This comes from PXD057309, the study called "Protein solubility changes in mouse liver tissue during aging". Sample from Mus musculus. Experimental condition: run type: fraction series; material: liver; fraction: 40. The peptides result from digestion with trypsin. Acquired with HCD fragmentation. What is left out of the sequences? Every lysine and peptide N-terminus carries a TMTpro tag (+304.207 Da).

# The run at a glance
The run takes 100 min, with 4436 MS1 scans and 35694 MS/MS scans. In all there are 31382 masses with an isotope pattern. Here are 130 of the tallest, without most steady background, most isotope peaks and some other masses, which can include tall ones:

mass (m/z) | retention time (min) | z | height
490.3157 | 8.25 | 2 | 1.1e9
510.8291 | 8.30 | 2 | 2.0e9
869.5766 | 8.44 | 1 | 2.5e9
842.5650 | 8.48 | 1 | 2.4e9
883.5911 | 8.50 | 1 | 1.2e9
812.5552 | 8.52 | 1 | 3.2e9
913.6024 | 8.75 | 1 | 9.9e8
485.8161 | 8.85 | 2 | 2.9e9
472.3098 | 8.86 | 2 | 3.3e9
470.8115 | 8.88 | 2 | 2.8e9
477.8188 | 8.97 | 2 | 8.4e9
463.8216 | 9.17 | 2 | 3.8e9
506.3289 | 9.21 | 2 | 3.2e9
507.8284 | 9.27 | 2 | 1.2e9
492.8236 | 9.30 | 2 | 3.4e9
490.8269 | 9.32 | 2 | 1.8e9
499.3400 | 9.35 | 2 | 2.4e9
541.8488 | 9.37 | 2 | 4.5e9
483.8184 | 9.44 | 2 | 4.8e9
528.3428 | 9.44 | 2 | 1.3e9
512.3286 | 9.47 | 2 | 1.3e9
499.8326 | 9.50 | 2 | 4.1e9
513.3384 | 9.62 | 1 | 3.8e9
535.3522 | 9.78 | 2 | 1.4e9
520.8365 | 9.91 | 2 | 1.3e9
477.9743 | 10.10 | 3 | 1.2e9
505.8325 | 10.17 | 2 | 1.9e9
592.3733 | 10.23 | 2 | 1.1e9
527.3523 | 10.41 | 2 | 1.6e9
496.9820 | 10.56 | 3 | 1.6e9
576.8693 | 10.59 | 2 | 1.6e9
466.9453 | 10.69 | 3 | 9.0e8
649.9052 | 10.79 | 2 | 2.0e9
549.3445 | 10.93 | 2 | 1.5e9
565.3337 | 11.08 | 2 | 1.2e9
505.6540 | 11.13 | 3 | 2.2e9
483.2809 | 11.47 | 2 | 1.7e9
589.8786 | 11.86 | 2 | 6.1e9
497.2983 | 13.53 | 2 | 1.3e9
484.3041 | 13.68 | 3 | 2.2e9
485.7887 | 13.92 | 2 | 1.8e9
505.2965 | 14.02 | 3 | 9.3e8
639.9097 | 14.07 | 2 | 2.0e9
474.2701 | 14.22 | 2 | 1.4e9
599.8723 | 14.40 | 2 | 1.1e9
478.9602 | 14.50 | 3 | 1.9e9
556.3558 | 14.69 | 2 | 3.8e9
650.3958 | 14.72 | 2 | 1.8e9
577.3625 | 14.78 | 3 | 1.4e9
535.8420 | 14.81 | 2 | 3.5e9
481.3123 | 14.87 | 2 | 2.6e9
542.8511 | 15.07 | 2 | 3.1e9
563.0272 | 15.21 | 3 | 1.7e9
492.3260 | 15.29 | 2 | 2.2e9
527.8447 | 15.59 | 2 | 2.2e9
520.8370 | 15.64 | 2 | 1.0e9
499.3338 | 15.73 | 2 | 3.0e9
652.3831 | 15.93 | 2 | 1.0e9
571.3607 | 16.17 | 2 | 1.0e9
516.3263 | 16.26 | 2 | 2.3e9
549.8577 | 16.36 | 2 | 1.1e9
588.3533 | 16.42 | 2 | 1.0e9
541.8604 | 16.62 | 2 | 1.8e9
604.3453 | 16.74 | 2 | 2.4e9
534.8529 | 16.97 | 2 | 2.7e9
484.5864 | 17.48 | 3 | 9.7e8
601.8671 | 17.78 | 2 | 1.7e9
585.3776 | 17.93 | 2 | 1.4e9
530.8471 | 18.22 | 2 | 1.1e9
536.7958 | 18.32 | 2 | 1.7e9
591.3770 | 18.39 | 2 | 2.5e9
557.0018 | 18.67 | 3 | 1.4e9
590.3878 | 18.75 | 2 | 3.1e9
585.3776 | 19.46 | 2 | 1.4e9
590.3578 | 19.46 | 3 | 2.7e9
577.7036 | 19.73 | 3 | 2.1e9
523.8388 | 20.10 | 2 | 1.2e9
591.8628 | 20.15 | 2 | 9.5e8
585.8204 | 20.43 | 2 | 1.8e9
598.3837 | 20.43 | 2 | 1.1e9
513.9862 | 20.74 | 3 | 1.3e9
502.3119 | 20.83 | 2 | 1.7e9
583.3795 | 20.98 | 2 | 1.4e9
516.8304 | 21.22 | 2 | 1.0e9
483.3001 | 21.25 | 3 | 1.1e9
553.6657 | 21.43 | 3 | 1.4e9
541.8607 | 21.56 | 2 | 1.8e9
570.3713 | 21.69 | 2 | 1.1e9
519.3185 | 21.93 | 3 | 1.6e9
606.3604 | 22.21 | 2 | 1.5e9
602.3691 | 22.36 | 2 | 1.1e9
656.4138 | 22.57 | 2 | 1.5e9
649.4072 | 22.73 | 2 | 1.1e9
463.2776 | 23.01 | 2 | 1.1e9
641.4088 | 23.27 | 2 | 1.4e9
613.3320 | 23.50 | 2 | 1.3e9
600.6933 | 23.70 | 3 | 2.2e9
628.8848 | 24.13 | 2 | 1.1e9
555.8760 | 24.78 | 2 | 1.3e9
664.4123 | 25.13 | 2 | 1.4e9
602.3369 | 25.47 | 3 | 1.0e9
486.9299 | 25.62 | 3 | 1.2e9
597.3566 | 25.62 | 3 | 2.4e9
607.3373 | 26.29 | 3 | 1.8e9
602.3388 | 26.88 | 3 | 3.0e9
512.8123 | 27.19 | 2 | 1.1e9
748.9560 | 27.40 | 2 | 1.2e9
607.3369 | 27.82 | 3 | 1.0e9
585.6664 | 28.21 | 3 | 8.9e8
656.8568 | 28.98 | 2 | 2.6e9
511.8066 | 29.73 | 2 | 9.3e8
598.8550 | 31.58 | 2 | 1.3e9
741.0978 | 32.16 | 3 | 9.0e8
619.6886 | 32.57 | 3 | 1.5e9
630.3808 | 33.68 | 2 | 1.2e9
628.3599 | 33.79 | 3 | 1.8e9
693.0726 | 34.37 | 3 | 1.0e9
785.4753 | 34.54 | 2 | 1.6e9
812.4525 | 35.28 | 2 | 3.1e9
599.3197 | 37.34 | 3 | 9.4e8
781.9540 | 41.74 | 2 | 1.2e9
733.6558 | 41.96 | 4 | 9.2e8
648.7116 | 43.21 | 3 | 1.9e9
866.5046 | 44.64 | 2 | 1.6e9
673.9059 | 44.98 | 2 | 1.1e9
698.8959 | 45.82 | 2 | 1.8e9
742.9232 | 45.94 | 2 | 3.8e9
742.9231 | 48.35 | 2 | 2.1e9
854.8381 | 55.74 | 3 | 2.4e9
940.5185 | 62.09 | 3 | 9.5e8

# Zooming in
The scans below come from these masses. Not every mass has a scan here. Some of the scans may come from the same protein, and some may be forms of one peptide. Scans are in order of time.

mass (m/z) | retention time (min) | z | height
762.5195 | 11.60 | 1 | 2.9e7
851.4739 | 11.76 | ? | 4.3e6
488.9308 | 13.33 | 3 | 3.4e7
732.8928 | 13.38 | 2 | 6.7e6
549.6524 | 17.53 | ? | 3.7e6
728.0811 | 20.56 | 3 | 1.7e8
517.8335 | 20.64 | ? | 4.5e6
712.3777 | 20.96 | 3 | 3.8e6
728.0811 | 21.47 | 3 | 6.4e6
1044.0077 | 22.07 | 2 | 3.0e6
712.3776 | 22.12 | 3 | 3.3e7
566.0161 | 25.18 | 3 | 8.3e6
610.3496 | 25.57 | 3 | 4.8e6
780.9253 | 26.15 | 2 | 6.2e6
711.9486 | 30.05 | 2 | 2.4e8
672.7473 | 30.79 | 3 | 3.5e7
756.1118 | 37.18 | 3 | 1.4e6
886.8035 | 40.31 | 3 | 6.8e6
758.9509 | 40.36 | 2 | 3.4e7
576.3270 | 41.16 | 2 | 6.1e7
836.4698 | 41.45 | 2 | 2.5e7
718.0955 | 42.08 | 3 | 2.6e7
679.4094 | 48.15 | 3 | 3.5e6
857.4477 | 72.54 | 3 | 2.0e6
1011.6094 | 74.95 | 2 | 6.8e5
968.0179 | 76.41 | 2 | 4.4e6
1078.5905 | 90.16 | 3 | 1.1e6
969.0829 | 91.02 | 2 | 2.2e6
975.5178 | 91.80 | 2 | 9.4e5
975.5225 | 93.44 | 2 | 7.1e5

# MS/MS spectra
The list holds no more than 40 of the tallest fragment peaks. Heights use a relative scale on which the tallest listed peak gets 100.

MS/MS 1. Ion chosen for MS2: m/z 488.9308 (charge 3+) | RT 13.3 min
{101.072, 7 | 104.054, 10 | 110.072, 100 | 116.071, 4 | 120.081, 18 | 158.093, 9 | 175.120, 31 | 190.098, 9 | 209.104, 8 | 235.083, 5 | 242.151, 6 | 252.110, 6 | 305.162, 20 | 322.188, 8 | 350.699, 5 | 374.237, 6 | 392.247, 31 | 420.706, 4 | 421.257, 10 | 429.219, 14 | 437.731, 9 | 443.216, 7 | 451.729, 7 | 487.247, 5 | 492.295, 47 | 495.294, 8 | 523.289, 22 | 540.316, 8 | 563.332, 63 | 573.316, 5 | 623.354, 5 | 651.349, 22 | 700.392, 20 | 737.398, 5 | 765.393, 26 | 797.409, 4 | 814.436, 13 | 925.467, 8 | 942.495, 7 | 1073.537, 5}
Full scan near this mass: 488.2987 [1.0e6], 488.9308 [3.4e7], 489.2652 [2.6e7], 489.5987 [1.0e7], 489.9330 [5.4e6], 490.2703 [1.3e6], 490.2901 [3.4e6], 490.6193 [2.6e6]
What each peak is:
immonium Q: 101.072
immonium M: 104.054
immonium H: 110.072
immonium F: 120.081
y1-NH3: 158.093
y1: 175.120
internal HA: 209.104
internal AAV: 242.151
internal NH: 252.110
y2-NH3: 305.162
y2: 322.188
y6 2+: 350.699
b1: 392.247
y3: 421.257
b5-NH3 2+: 443.216
b5 2+: 451.729
b6 2+: 487.247
y4: 492.295
a2: 495.294
b2: 523.289
y5: 563.332
a3: 623.354
b3: 651.349
y6: 700.392
a4: 737.398
b4: 765.393
y7-NH3: 797.409
y7: 814.436
y8-NH3: 925.467
y8: 942.495
y9: 1073.537
Ranked matches:
- SMQNHAAVFR, confident
Protein: Succinate dehydrogenase [ubiquinone] flavoprotein subunit, mitochondrial (Sdha, Q8K2B3)

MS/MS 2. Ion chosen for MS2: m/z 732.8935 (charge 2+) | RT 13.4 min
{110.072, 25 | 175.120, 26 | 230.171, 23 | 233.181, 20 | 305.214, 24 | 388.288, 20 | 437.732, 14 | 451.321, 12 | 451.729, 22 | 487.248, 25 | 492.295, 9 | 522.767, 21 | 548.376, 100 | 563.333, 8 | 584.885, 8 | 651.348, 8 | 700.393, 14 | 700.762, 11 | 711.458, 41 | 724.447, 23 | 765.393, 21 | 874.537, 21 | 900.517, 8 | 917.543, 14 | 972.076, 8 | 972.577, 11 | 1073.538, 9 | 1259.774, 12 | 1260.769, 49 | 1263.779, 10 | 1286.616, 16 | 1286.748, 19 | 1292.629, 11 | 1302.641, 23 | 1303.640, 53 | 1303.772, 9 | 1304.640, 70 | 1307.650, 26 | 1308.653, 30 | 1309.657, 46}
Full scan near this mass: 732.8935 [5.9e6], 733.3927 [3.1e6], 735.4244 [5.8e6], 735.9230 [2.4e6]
The same neutral mass as scan 1, at another charge and at about the same time. Recurring here: that scan's b4, b5 2+, b6 2+, y1, y4, y5, y6 and y9.
What each peak is:
immonium H: 110.072
y1: 175.120
cleaved tag: 305.214
b5 2+: 451.729
b6 2+: 487.248
y4: 492.295
b7 2+: 522.767
y5: 563.333
b3: 651.348
y6: 700.393
b4: 765.393
y9: 1073.538
Ranked matches:
- SMQNHAAVFR, confident
Protein: Succinate dehydrogenase [ubiquinone] flavoprotein subunit, mitochondrial (Sdha, Q8K2B3)

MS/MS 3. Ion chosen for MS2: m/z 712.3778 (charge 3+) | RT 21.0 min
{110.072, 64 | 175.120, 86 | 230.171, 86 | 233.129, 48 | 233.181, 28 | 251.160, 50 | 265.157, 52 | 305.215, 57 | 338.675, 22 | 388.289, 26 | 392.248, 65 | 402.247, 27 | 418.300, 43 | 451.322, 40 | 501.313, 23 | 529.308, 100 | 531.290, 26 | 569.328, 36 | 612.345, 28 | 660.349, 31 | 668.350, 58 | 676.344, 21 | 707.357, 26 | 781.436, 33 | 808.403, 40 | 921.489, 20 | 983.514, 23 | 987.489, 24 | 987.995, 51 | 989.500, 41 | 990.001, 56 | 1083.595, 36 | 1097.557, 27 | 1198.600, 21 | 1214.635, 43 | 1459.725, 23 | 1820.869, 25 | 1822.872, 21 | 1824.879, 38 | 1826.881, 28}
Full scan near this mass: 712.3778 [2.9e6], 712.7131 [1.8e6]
What each peak is:
y1: 175.120
cleaved tag: 305.215
b1: 392.248
b4: 707.357
b5: 808.403
b6: 921.489
y7: 1083.595
y8: 1214.635
Ranked matches:
- SEGETIMSSNMGKR, fairly confident
Protein: Coatomer subunit delta (Arcn1, Q5XJY5)

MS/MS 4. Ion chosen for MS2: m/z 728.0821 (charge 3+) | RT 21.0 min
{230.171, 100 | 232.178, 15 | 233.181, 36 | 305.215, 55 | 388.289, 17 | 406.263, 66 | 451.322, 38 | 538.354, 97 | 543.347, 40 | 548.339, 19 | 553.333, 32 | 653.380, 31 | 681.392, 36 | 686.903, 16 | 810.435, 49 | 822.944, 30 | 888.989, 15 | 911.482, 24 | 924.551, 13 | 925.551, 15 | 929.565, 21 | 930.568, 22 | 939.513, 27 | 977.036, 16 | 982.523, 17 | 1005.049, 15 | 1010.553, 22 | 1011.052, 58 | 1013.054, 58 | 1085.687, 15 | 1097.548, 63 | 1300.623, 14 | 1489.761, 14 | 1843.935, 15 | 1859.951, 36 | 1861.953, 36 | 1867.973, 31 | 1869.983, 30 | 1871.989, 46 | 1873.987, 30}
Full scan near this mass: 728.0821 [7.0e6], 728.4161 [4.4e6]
What each peak is:
cleaved tag: 305.215
b1: 406.263
y1: 451.322
y2: 538.354
y4 2+: 543.347
internal DK: 548.339
b2: 553.333
y3: 653.380
b3: 681.392
y7 2+: 686.903
b4: 810.435
b9 2+: 822.944
y10 2+: 888.989
b5: 911.482
b6: 982.523
y4: 1085.687
b7: 1097.548
Ranked matches:
- TFQETADKDSK, confident
Protein: Bile acid-CoA:amino acid N-acyltransferase (Baat, Q91X34)

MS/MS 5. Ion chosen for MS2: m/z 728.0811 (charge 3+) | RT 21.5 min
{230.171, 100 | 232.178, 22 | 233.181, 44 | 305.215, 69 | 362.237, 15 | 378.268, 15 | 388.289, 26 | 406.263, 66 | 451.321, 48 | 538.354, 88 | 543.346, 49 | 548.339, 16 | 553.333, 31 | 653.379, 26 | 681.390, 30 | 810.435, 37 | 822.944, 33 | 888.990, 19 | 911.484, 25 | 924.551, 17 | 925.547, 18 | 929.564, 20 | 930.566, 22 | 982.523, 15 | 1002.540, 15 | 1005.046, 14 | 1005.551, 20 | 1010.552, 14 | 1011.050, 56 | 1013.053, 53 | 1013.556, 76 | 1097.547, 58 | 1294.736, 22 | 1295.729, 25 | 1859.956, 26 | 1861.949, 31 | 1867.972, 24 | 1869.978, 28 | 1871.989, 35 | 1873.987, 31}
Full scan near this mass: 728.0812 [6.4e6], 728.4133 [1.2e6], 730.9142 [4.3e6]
Same precursor as scan 4 and at about the same time. The peaks in common include that scan's b6, b7, b9 2+, y1, y2, y3, y4 2+ and y10 2+.
What each peak is:
cleaved tag: 305.215
a1: 378.268
b1: 406.263
y1: 451.321
y2: 538.354
y4 2+: 543.346
b2: 553.333
y3: 653.379
b3: 681.390
b4: 810.435
b9 2+: 822.944
y10 2+: 888.990
b5: 911.484
b6: 982.523
b7: 1097.547
Ranked matches:
- TFQETADKDSK, confident
Protein: Bile acid-CoA:amino acid N-acyltransferase (Baat, Q91X34)

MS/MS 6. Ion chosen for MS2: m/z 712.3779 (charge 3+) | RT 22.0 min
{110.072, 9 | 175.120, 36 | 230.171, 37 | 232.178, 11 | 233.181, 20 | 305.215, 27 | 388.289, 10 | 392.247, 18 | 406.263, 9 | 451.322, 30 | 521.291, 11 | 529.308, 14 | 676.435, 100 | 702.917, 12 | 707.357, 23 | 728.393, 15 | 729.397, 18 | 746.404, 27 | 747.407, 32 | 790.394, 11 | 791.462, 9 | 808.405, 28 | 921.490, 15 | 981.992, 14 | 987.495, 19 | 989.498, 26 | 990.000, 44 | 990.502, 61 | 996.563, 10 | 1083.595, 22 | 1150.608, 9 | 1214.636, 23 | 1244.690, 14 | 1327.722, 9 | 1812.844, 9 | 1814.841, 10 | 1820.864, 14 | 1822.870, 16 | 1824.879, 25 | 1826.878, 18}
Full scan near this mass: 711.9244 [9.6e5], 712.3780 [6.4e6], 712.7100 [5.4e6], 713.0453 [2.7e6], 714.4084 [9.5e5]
The same precursor as scan 3. Shared peaks include scan 3's b1, b4, b5, b6, y1, y7 and y8.
What each peak is:
y1: 175.120
cleaved tag: 305.215
b1: 392.247
b2: 521.291
b4: 707.357
b5-H2O: 790.394
b5: 808.405
b6: 921.490
y6: 996.563
y7: 1083.595
y8: 1214.636
y9: 1327.722
Ranked matches:
- SEGETIMSSNMGKR, confident
Protein: Coatomer subunit delta (Arcn1, Q5XJY5)

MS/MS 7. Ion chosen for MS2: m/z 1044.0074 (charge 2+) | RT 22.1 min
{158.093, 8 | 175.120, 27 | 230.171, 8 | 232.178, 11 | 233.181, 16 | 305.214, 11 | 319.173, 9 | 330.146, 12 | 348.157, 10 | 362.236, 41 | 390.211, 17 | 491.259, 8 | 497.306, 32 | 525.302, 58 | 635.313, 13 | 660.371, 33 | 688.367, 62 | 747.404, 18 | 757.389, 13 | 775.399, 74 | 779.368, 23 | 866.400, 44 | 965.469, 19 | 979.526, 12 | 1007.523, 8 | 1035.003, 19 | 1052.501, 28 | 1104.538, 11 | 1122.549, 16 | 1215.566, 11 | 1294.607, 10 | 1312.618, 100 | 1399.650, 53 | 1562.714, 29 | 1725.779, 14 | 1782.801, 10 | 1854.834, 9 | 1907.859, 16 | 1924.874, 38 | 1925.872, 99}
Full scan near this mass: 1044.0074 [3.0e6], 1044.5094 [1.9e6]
What each peak is:
y1-NH3: 158.093
y1: 175.120
cleaved tag: 305.214
y3: 319.173
internal YSP-H2O: 330.146
internal YSP: 348.157
b1: 362.236
y4: 390.211
y5: 491.259
a2: 497.306
b2: 525.302
y7: 635.313
a3: 660.371
b3: 688.367
a4: 747.404
b4-H2O: 757.389
b4: 775.399
y9: 779.368
y10: 866.400
y11: 965.469
parent-H2O 2+: 1035.003
y12: 1052.501
b7-H2O: 1104.538
b7: 1122.549
y13: 1215.566
y14-H2O: 1294.607
y14: 1312.618
y15: 1399.650
y16: 1562.714
y17: 1725.779
Ranked matches:
- GYYSPYSVSGSGSTAGSR, confident
Protein: Plectin (Plec, Q9QXS1)

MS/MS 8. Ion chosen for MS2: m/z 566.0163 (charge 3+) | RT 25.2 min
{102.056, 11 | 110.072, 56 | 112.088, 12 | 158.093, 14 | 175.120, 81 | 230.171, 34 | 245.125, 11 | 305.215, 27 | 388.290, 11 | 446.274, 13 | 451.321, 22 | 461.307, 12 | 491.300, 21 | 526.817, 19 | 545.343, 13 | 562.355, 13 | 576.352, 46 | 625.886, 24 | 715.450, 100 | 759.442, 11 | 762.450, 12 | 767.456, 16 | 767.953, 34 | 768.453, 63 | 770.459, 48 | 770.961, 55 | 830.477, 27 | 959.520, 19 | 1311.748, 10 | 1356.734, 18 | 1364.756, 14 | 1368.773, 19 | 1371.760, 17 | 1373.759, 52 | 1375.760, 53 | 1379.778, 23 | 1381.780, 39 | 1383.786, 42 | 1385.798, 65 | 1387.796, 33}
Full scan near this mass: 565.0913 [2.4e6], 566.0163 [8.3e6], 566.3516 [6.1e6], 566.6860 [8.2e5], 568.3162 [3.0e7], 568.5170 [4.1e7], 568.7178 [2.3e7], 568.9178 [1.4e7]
What each peak is:
immonium E: 102.056
immonium R-NH3: 112.088
y1-NH3: 158.093
y1: 175.120
y2-NH3: 245.125
cleaved tag: 305.215
y4: 446.274
b3 2+: 491.300
b4 2+: 526.817
y5: 545.343
b5 2+: 576.352
b6 2+: 625.886
y7: 715.450
y8: 830.477
y9: 959.520
Ranked matches:
- KEDAVVAISR, confident
Protein: ATP-binding cassette sub-family A member 6 (Abca6, Q8K441)

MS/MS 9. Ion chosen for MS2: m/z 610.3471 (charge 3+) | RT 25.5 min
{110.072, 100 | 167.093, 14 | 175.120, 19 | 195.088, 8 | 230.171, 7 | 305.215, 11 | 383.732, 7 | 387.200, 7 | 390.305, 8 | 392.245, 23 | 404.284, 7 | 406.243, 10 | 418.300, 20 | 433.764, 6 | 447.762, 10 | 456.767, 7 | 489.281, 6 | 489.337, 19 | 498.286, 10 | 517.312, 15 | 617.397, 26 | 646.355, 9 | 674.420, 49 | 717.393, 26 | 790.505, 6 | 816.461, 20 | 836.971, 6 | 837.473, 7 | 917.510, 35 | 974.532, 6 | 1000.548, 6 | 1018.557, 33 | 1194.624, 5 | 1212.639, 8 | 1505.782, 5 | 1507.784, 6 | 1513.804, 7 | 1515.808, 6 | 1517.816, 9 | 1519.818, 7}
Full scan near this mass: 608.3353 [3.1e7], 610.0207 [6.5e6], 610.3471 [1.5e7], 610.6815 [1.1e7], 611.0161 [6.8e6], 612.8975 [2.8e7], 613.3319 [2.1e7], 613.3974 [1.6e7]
What each peak is:
immonium H: 110.072
internal GH-CO: 167.093
y1: 175.120
internal GH: 195.088
cleaved tag: 305.215
y3-NH3: 387.200
a1: 390.305
b5 2+: 406.243
b1: 418.300
b6-H2O 2+: 447.762
b6 2+: 456.767
b2: 489.337
b7-H2O 2+: 498.286
y4: 517.312
b3: 617.397
y5: 646.355
b4: 674.420
y6: 717.393
y7: 816.461
y8: 917.510
y9-H2O: 1000.548
y9: 1018.557
y11-H2O: 1194.624
y11: 1212.639
Ranked matches:
- LAQGHTTVAELTQR, confident
Protein: Plectin (Plec, Q9QXS1)

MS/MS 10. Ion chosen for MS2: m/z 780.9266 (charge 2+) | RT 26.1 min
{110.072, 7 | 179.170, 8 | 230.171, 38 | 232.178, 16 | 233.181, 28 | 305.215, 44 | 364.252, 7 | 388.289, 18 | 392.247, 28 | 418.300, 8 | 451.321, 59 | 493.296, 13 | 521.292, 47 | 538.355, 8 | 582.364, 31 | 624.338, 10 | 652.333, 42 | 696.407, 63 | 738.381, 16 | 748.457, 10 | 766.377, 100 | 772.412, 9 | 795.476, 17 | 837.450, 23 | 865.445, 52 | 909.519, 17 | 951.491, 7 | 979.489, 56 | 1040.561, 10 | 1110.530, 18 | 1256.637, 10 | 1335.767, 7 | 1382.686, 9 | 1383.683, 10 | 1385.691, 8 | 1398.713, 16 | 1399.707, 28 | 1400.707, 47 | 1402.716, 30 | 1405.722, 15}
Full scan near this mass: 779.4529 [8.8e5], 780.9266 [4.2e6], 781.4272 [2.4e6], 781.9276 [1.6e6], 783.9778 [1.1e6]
What each peak is:
cleaved tag: 305.215
a1: 364.252
b1: 392.247
y1: 451.321
a2: 493.296
b2: 521.292
y2: 582.364
a3: 624.338
b3: 652.333
y3: 696.407
a4: 738.381
b4: 766.377
parent-NH3 2+: 772.412
y4: 795.476
a5: 837.450
b5: 865.445
y5: 909.519
a6: 951.491
b6: 979.489
y6: 1040.561
b7: 1110.530
Ranked matches:
- SEMNVNMK, confident
Protein: Hepatocyte growth factor receptor (Met, P16056)

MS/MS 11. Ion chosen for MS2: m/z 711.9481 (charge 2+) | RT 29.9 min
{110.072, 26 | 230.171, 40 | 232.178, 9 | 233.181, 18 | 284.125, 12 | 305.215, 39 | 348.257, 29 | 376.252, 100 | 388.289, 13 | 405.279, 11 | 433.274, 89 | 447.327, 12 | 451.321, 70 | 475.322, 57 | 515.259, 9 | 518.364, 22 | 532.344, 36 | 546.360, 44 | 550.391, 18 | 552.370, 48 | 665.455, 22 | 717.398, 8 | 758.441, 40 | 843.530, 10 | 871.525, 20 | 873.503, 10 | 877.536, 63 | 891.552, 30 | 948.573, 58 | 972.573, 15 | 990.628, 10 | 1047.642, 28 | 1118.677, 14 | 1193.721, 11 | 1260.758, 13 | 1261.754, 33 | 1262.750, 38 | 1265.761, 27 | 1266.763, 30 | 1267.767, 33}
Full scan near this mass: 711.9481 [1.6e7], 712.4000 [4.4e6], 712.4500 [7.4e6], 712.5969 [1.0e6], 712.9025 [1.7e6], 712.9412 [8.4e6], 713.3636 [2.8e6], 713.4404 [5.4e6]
What each peak is:
internal GPE: 284.125
cleaved tag: 305.215
a1: 348.257
b1: 376.252
a2: 447.327
y1: 451.321
b2: 475.322
b3: 532.344
y2: 552.370
y3: 665.455
b5: 758.441
a6: 843.530
b6: 871.525
y5: 891.552
y6: 948.573
b7: 972.573
y7: 1047.642
Ranked matches:
- AVGPEITK, confident
Protein: Serine/threonine-protein phosphatase 2A 65 kDa regulatory subunit A alpha isoform (Ppp2r1a, Q76MZ3)

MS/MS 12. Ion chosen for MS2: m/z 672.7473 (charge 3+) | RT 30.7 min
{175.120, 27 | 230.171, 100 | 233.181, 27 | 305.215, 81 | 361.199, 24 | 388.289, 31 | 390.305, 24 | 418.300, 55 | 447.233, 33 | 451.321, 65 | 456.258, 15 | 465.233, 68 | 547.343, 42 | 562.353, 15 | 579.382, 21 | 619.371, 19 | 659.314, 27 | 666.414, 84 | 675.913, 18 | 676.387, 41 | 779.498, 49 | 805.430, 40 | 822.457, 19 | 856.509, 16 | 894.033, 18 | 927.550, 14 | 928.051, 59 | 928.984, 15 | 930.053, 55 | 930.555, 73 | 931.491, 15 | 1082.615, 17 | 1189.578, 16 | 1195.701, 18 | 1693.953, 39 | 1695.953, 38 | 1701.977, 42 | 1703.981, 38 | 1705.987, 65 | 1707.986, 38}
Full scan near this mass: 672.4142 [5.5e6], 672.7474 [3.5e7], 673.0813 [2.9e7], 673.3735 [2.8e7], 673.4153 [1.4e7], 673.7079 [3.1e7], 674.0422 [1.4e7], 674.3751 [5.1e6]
What each peak is:
cleaved tag: 305.215
a1: 390.305
b1: 418.300
y1: 451.321
b2: 547.343
y2-NH3: 562.353
y2: 579.382
b5 2+: 619.371
y3: 666.414
b6 2+: 675.913
b3: 676.387
y4: 779.498
b4: 805.430
Ranked matches:
- LEEEKLSQK, confident
Protein: Coatomer subunit beta (Copb1, Q9JIF7)

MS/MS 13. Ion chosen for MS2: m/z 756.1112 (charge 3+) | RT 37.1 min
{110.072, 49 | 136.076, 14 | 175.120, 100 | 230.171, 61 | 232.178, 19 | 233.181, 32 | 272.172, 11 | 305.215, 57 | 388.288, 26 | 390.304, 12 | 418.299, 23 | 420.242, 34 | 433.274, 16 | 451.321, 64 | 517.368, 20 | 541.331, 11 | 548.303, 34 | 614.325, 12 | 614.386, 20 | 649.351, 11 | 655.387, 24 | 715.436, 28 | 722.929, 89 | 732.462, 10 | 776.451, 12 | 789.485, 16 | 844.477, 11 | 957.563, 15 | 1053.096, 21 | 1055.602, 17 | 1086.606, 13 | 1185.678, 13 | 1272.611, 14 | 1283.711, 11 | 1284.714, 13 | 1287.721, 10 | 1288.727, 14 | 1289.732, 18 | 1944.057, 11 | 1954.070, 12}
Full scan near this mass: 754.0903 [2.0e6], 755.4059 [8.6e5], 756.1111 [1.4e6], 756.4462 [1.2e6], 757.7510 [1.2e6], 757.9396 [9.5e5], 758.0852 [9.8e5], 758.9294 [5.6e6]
What each peak is:
immonium Y: 136.076
cleaved tag: 305.215
b1: 433.274
y1: 451.321
b4 2+: 541.331
b2: 548.303
y2: 614.386
b3: 649.351
b6 2+: 655.387
y3: 715.436
b8 2+: 776.451
y4: 844.477
y5: 957.563
y6: 1086.606
y7: 1185.678
Ranked matches:
- QDTKVELETYK, confident
Protein: RUN and FYVE domain-containing protein 1 (Rufy1, Q8BIJ7)

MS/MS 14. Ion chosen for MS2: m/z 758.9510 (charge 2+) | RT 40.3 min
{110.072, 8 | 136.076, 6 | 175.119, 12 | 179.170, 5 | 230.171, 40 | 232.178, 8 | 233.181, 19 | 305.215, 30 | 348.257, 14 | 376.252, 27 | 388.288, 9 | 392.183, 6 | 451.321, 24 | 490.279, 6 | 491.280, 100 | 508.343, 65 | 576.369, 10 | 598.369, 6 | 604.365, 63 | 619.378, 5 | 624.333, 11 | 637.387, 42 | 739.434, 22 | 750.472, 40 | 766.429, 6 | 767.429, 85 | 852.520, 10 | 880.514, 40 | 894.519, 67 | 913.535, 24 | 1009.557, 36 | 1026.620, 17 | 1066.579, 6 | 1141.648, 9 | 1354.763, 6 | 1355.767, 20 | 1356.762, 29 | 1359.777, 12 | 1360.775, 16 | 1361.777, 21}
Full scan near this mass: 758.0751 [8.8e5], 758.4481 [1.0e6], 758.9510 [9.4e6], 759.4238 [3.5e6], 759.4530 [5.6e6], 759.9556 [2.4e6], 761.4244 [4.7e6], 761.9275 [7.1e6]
What each peak is:
immonium Y: 136.076
cleaved tag: 305.215
a1: 348.257
b1: 376.252
internal DLY: 392.183
y1: 451.321
b2: 491.280
y2: 508.343
a3: 576.369
b3: 604.365
y3-H2O: 619.378
y3: 637.387
a4: 739.434
y4: 750.472
b4: 767.429
a5: 852.520
b5: 880.514
y5: 913.535
b6: 1009.557
y6: 1026.620
b7: 1066.579
y7: 1141.648
Ranked matches:
- ADLYLEGK, confident
Protein: Isoleucine--tRNA ligase, mitochondrial (Iars2, Q8BIJ6)

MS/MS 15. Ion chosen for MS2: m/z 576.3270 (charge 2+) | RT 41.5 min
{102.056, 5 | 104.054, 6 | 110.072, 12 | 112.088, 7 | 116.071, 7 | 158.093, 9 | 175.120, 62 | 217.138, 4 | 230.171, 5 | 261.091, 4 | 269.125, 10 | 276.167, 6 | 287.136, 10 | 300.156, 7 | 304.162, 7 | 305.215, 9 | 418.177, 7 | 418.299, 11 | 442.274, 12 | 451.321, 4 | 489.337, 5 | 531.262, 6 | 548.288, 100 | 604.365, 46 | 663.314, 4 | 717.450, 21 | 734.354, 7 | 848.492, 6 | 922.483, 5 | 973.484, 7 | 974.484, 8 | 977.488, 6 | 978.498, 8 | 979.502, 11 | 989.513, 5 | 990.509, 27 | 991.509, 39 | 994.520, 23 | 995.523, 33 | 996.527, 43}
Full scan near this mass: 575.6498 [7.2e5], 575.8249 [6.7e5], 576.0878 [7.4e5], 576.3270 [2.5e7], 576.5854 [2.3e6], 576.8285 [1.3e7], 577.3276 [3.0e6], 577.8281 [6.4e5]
What each peak is:
immonium E: 102.056
immonium M: 104.054
immonium R-NH3: 112.088
y1-NH3: 158.093
y1: 175.120
internal ME: 261.091
y2-NH3: 287.136
internal ADL: 300.156
y2: 304.162
cleaved tag: 305.215
y3-NH3: 418.177
b1: 418.299
b2: 489.337
y4-NH3: 531.262
y4: 548.288
b3: 604.365
y5: 663.314
b4: 717.450
y6: 734.354
b5: 848.492
Ranked matches:
- LADLMER, confident
Protein: Aldehyde dehydrogenase, cytosolic 1 (Aldh1a7, O35945) (or a close relative)

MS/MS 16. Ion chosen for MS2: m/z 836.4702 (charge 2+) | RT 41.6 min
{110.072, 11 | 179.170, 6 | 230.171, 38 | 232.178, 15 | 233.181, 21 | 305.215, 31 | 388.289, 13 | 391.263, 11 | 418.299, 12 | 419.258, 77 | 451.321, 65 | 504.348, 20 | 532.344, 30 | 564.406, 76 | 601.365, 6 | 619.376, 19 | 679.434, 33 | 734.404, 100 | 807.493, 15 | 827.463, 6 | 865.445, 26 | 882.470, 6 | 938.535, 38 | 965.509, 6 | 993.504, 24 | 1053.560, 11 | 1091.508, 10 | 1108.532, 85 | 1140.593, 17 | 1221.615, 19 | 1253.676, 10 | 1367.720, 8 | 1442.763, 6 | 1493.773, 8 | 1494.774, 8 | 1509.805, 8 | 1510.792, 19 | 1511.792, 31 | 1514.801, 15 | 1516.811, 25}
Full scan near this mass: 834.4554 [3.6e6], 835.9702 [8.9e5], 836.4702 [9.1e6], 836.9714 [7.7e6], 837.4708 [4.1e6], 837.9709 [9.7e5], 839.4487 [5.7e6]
What each peak is:
cleaved tag: 305.215
a1: 391.263
b1: 419.258
y1: 451.321
a2: 504.348
b2: 532.344
y2: 564.406
b3-H2O: 601.365
b3: 619.376
y3: 679.434
b4: 734.404
y4: 807.493
parent-H2O 2+: 827.463
b5: 865.445
y5: 938.535
a6: 965.509
b6: 993.504
y6: 1053.560
b7-NH3: 1091.508
b7: 1108.532
y7: 1140.593
b8: 1221.615
y8: 1253.676
Ranked matches:
- NLSDMQDLK, confident
Protein: ATP-binding cassette sub-family A member 6 (Abca6, Q8K441)

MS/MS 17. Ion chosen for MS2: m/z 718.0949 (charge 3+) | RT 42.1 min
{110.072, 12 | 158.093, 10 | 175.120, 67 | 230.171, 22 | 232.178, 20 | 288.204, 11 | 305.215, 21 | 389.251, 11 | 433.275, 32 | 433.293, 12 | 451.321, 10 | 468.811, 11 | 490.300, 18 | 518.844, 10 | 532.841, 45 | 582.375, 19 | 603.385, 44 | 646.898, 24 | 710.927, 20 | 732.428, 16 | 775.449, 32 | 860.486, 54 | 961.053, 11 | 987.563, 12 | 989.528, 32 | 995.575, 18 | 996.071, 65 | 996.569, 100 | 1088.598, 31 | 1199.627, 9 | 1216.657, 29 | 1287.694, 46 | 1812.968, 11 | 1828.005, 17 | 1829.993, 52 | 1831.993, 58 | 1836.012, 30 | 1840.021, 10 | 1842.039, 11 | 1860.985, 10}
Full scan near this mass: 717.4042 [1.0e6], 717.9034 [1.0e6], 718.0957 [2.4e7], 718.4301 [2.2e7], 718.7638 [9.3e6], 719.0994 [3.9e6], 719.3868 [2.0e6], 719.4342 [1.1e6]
What each peak is:
y1-NH3: 158.093
y1: 175.120
y2: 288.204
cleaved tag: 305.215
y3: 389.251
b1: 433.275
b2 2+: 433.293
b3 2+: 468.811
y4: 490.300
b4 2+: 532.841
b5 2+: 582.375
y5: 603.385
b6 2+: 646.898
b7 2+: 710.927
y6: 732.428
b8 2+: 775.449
y7: 860.486
y8: 989.528
y9: 1088.598
y10-NH3: 1199.627
y10: 1216.657
y11: 1287.694
Ranked matches:
- QKAQVEQELTTLR, confident
Protein: Plectin (Plec, Q9QXS1)

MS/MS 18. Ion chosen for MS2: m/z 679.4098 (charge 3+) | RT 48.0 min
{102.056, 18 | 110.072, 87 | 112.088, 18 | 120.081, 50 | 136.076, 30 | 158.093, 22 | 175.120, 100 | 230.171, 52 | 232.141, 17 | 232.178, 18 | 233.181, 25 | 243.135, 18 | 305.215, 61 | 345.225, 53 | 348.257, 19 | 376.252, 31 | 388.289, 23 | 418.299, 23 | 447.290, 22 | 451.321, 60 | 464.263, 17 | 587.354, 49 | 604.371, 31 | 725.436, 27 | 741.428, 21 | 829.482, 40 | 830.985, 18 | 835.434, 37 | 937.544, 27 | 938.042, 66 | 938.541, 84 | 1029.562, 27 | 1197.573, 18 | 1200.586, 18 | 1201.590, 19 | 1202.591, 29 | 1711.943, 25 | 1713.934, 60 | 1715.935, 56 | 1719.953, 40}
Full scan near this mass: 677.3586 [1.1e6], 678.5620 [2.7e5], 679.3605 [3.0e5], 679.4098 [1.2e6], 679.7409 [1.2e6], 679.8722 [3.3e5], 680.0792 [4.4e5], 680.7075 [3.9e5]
What each peak is:
immonium E: 102.056
immonium R-NH3: 112.088
y1-NH3: 158.093
y1: 175.120
y2: 232.141
cleaved tag: 305.215
y3: 345.225
a1: 348.257
b1: 376.252
b2: 447.290
y5: 587.354
b7 2+: 604.371
b9 2+: 725.436
y7: 829.482
y13 2+: 830.985
y9: 1029.562
Ranked matches:
- AAAGKAELELELGR, confident
Protein: Plectin (Plec, Q9QXS1)

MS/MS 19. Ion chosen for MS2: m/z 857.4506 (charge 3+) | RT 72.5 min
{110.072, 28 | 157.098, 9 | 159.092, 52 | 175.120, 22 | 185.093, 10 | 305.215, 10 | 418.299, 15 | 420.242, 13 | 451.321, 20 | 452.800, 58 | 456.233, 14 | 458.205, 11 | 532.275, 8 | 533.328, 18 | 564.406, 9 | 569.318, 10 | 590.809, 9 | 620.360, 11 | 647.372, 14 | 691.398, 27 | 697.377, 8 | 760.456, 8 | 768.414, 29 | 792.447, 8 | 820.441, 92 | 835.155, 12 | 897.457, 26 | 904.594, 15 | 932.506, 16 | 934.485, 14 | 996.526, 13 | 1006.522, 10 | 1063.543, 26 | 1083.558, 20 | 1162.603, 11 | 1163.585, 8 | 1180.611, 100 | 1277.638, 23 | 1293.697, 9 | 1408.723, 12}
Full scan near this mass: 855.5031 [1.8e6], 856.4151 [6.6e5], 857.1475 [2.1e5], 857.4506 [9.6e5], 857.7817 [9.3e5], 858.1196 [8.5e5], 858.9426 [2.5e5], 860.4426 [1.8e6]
What each peak is:
immonium H: 110.072
internal GV: 157.098
immonium W: 159.092
y1: 175.120
internal PS: 185.093
cleaved tag: 305.215
b1: 418.299
y4: 456.233
internal WGVD: 458.205
b2: 533.328
y5: 569.318
y11 2+: 590.809
b3: 620.360
b4: 691.398
y6: 697.377
y7: 768.414
a5: 792.447
b5: 820.441
y8: 897.457
y9: 996.526
b6: 1006.522
b7: 1063.543
y10: 1083.558
b8: 1162.603
y11-NH3: 1163.585
y11: 1180.611
b9: 1277.638
y12: 1293.697
y13: 1408.723
Ranked matches:
- IDSAEWGVDLPSVEAQLGSHR, confident
Protein: Plectin (Plec, Q9QXS1)

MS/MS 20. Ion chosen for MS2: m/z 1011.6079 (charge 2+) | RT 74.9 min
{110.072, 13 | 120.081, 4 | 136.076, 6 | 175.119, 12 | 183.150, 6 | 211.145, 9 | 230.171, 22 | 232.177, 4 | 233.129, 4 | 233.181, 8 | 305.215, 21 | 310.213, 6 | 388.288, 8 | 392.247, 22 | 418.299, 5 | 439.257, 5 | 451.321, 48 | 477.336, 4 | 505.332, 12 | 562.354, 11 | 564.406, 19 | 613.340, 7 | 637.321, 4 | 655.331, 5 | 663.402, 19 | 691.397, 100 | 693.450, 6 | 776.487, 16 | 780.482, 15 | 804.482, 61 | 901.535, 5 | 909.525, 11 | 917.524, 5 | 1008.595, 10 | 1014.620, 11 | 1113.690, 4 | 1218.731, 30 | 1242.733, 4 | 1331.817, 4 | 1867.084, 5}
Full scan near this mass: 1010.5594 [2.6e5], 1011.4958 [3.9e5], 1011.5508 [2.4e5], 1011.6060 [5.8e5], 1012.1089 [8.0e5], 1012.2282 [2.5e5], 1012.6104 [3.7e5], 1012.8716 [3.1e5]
What each peak is:
internal IP-CO: 183.150
internal IP: 211.145
cleaved tag: 305.215
internal PIV: 310.213
b1: 392.247
internal PIVE: 439.257
y1: 451.321
a2: 477.336
b2: 505.332
b3: 562.354
y2: 564.406
internal PIVESE: 655.331
a4: 663.402
b4: 691.397
y3: 693.450
a5: 776.487
y4: 780.482
b5: 804.482
b6: 901.535
y5: 909.525
y6: 1008.595
b7: 1014.620
b8: 1113.690
y8: 1218.731
b9: 1242.733
y9: 1331.817
Ranked matches:
- SLGEIPIVESEIK, confident
Protein: Coatomer subunit beta (Copb1, Q9JIF7)

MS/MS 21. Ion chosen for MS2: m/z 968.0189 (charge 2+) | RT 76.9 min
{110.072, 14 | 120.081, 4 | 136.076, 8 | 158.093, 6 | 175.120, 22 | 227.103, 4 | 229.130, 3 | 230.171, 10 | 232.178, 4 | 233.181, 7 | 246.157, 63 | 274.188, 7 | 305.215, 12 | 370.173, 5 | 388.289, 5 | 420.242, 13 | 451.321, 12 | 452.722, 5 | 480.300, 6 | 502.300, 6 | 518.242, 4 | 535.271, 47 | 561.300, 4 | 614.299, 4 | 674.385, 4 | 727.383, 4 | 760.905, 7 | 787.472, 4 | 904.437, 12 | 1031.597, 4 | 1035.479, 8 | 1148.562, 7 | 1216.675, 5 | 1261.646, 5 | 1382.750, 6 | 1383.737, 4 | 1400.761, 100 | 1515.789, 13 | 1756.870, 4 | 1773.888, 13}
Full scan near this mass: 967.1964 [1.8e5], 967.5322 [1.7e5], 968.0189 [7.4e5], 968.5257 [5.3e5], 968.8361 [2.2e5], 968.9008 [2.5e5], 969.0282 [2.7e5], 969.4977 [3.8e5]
What each peak is:
y1-NH3: 158.093
y1: 175.120
y2-NH3: 229.130
y2: 246.157
cleaved tag: 305.215
internal PSGQ: 370.173
b1: 420.242
b2: 535.271
y5: 561.300
internal PSGQML: 614.299
y6: 674.385
y7: 787.472
b6: 904.437
y9: 1031.597
b7: 1035.479
b8: 1148.562
y11: 1216.675
b9: 1261.646
y13-H2O: 1382.750
y13-NH3: 1383.737
y13: 1400.761
y14: 1515.789
Ranked matches:
- DDPSGQMLLLLSDAR, confident
Protein: Plectin (Plec, Q9QXS1)

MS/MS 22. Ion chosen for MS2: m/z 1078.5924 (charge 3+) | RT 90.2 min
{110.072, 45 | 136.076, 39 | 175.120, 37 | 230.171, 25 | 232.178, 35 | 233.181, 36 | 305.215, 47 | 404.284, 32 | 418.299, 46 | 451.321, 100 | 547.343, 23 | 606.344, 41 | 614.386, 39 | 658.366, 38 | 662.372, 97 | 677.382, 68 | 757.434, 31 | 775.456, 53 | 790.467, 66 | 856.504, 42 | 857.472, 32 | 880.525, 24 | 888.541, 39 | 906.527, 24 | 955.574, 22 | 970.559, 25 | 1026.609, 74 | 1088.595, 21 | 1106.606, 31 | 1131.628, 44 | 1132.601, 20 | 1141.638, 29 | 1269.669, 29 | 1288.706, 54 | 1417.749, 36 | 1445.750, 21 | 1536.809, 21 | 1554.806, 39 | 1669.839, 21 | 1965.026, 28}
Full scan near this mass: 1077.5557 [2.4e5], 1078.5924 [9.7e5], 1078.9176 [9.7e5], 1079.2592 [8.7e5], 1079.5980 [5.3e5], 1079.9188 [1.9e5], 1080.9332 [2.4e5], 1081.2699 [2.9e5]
What each peak is:
immonium Y: 136.076
cleaved tag: 305.215
b1: 418.299
y1: 451.321
b2: 547.343
y2: 614.386
b3: 662.372
b4: 775.456
y4: 857.472
b5: 888.541
y5: 970.559
b7: 1131.628
b14 2+: 1132.601
b10: 1445.750
Ranked matches:
- LEDLLQDAQDEKEQLNEYK, confident
Protein: Plectin (Plec, Q9QXS1)
Likely co-fragmented peptide: VSDAISTQYPVVDHEFDAVVVGAGGAGLR (3+), giving y1 175.120, b3 606.344, y8 658.366, b4 677.382, y9 757.434, b5 790.467, y10 856.504, y11 955.574, y12 1026.609, b8 1106.606, y13 1141.638, b9 1269.669, y14 1288.706, y15 1417.749, y16 1554.806, y17 1669.839, y20 1965.026

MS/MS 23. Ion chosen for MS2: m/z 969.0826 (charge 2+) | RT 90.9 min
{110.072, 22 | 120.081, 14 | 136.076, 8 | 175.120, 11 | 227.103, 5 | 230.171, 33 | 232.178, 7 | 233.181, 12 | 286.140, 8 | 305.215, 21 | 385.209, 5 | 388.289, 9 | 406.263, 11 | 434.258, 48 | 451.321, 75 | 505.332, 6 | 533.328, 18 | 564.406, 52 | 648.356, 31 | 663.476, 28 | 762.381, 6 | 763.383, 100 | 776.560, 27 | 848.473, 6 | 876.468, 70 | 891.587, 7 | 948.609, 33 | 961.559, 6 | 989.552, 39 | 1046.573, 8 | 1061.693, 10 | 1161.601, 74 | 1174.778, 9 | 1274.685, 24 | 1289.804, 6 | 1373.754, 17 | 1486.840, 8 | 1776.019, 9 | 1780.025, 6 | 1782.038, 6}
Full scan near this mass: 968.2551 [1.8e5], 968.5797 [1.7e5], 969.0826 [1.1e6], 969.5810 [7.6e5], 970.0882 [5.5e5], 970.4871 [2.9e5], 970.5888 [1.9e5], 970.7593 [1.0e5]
What each peak is:
internal IGD: 286.140
cleaved tag: 305.215
internal GDIV: 385.209
a1: 406.263
b1: 434.258
y1: 451.321
a2: 505.332
b2: 533.328
y2: 564.406
b3: 648.356
y3: 663.476
b4: 763.383
y4: 776.560
a5: 848.473
b5: 876.468
y5: 891.587
y6: 948.609
a6: 961.559
b6: 989.552
b7: 1046.573
y7: 1061.693
b8: 1161.601
y8: 1174.778
b9: 1274.685
y9: 1289.804
b10: 1373.754
b11: 1486.840
Ranked matches:
- EVDDLIGDIVLK, confident
Protein: Bis(5'-adenosyl)-triphosphatase enpp4 (Enpp4, Q8BTJ4)

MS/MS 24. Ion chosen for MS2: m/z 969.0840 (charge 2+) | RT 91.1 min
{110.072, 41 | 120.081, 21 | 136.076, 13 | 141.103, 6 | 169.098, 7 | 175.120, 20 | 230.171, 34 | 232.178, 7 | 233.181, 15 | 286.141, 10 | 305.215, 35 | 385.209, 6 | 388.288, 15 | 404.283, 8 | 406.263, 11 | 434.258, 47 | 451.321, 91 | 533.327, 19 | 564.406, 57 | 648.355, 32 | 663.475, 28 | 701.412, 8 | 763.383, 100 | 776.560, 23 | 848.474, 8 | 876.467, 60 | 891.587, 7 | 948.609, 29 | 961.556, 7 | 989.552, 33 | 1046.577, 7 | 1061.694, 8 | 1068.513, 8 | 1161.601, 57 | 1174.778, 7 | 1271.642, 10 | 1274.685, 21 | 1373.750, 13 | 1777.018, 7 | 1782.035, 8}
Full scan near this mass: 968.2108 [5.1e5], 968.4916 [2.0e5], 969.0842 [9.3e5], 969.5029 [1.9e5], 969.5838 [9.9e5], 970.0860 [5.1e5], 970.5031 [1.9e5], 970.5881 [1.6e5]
Same precursor as scan 23 and at about the same time. The peaks in common include scan 23's y1, y2, y3, y4, y5, y6, y7 and y8.
What each peak is:
internal IGD: 286.141
cleaved tag: 305.215
internal GDIV: 385.209
a1: 406.263
b1: 434.258
y1: 451.321
b2: 533.327
y2: 564.406
b3: 648.355
y3: 663.475
b4: 763.383
y4: 776.560
a5: 848.474
b5: 876.467
y5: 891.587
y6: 948.609
a6: 961.556
b6: 989.552
b7: 1046.577
y7: 1061.694
b8: 1161.601
y8: 1174.778
b9: 1274.685
b10: 1373.750
Ranked matches:
- EVDDLIGDIVLK, confident
Protein: Bis(5'-adenosyl)-triphosphatase enpp4 (Enpp4, Q8BTJ4)

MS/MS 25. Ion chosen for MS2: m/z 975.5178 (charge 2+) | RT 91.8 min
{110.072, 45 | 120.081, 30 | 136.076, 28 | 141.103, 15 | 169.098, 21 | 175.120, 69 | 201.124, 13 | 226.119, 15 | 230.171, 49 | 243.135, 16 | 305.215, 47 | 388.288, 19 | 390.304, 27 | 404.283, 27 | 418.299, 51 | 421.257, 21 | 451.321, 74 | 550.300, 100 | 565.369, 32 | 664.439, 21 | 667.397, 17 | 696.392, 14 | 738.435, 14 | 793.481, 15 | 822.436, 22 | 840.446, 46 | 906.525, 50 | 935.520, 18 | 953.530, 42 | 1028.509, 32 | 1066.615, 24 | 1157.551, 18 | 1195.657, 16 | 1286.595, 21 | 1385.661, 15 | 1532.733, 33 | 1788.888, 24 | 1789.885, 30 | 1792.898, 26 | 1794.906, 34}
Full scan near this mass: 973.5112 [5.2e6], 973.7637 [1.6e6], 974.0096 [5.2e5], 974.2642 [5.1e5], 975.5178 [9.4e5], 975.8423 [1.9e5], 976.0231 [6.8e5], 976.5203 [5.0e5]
What each peak is:
immonium F: 120.081
immonium Y: 136.076
y1: 175.120
internal SI: 201.124
cleaved tag: 305.215
a1: 390.304
b1: 418.299
y3: 421.257
y4: 550.300
b2: 565.369
b3: 664.439
b4: 793.481
y8: 1028.509
y9: 1157.551
y10: 1286.595
y11: 1385.661
y12: 1532.733
Ranked matches:
- LFVEESIYDEFVR, confident
Protein: Aldehyde dehydrogenase, cytosolic 1 (Aldh1a7, O35945)

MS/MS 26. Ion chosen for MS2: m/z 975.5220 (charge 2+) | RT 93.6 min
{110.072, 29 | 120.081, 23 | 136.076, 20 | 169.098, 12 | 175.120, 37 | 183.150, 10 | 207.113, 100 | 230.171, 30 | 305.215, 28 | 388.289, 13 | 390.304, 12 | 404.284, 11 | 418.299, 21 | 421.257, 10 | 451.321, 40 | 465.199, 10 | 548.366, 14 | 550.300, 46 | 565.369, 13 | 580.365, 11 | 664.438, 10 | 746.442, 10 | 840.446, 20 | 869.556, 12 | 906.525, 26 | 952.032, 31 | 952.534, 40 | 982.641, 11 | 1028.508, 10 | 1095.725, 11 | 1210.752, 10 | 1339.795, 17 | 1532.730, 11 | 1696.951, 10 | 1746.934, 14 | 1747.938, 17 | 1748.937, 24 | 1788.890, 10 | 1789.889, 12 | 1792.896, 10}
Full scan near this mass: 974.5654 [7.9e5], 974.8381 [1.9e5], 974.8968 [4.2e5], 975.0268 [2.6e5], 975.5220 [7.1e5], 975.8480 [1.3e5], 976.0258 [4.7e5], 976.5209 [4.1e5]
Same precursor as scan 25, but 2 min later. Recurring here: scan 25's b1, b2, b3, y1, y3, y4, y8 and y12.
What each peak is:
immonium F: 120.081
immonium Y: 136.076
y1: 175.120
cleaved tag: 305.215
a1: 390.304
b1: 418.299
y3: 421.257
y4: 550.300
b2: 565.369
b3: 664.438
y8: 1028.508
y12: 1532.730
Ranked matches:
- LFVEESIYDEFVR, confident
Protein: Aldehyde dehydrogenase, cytosolic 1 (Aldh1a7, O35945)

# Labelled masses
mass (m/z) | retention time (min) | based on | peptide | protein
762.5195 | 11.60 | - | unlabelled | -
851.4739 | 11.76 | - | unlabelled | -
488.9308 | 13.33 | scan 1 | SMQNHAAVFR | Sdha
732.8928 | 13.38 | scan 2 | SMQNHAAVFR | Sdha
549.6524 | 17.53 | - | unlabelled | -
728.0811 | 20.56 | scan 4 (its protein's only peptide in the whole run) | TFQETADKDSK | Baat (rests on one peptide)
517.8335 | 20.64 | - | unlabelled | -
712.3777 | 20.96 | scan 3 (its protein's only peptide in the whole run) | SEGETIMSSNMGKR | Arcn1 (rests on one peptide)
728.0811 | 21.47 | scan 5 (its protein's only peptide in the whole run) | TFQETADKDSK | Baat (rests on one peptide)
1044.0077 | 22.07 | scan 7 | GYYSPYSVSGSGSTAGSR | Plec
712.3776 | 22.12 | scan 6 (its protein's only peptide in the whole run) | SEGETIMSSNMGKR | Arcn1 (rests on one peptide)
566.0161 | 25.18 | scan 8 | KEDAVVAISR | Abca6
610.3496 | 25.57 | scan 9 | LAQGHTTVAELTQR | Plec
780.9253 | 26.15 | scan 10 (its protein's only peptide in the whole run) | SEMNVNMK | Met (rests on one peptide)
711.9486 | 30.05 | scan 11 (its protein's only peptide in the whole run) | AVGPEITK | Ppp2r1a (rests on one peptide)
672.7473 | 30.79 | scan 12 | LEEEKLSQK | Copb1
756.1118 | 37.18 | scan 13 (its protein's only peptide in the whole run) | QDTKVELETYK | Rufy1 (rests on one peptide)
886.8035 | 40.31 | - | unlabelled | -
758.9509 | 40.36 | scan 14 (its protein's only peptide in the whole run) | ADLYLEGK | Iars2 (rests on one peptide)
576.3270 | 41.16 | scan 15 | LADLMER | Aldh1a7 (or a close relative)
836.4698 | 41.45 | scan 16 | NLSDMQDLK | Abca6
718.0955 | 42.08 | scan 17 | QKAQVEQELTTLR | Plec
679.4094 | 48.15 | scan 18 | AAAGKAELELELGR | Plec
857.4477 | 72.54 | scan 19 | IDSAEWGVDLPSVEAQLGSHR | Plec
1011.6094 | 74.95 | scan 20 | SLGEIPIVESEIK | Copb1
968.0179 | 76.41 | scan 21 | DDPSGQMLLLLSDAR | Plec
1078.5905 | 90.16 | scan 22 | LEDLLQDAQDEKEQLNEYK | Plec
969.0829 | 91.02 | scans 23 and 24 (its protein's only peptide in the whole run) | EVDDLIGDIVLK | Enpp4 (rests on one peptide)
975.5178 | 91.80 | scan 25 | LFVEESIYDEFVR | Aldh1a7
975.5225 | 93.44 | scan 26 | LFVEESIYDEFVR | Aldh1a7

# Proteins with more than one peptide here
- Scans 7, 9, 17, 18, 19, 21 and 22: 7 peptides of Plectin (Plec, Q9QXS1). These scans cover residues 684-704, 905-923, 2082-2095, 2325-2337, 2816-2829, 4011-4025 and 4617-4634 of its 4691 residues.
- Scans 8 and 16: 2 peptides of ATP-binding cassette sub-family A member 6 (Abca6, Q8K441). These scans cover residues 544-552 and 1393-1402 of its 1624 residues.
- Scans 12 and 20: 2 peptides of Coatomer subunit beta (Copb1, Q9JIF7). These scans cover residues 482-494 and 647-655 of its 953 residues.
- Scans 15, 25 and 26: 2 peptides of Aldehyde dehydrogenase, cytosolic 1 (Aldh1a7, O35945). These scans cover residues 92-98 and 309-321 of its 501 residues. 1 of the peptides could also come from a close relative.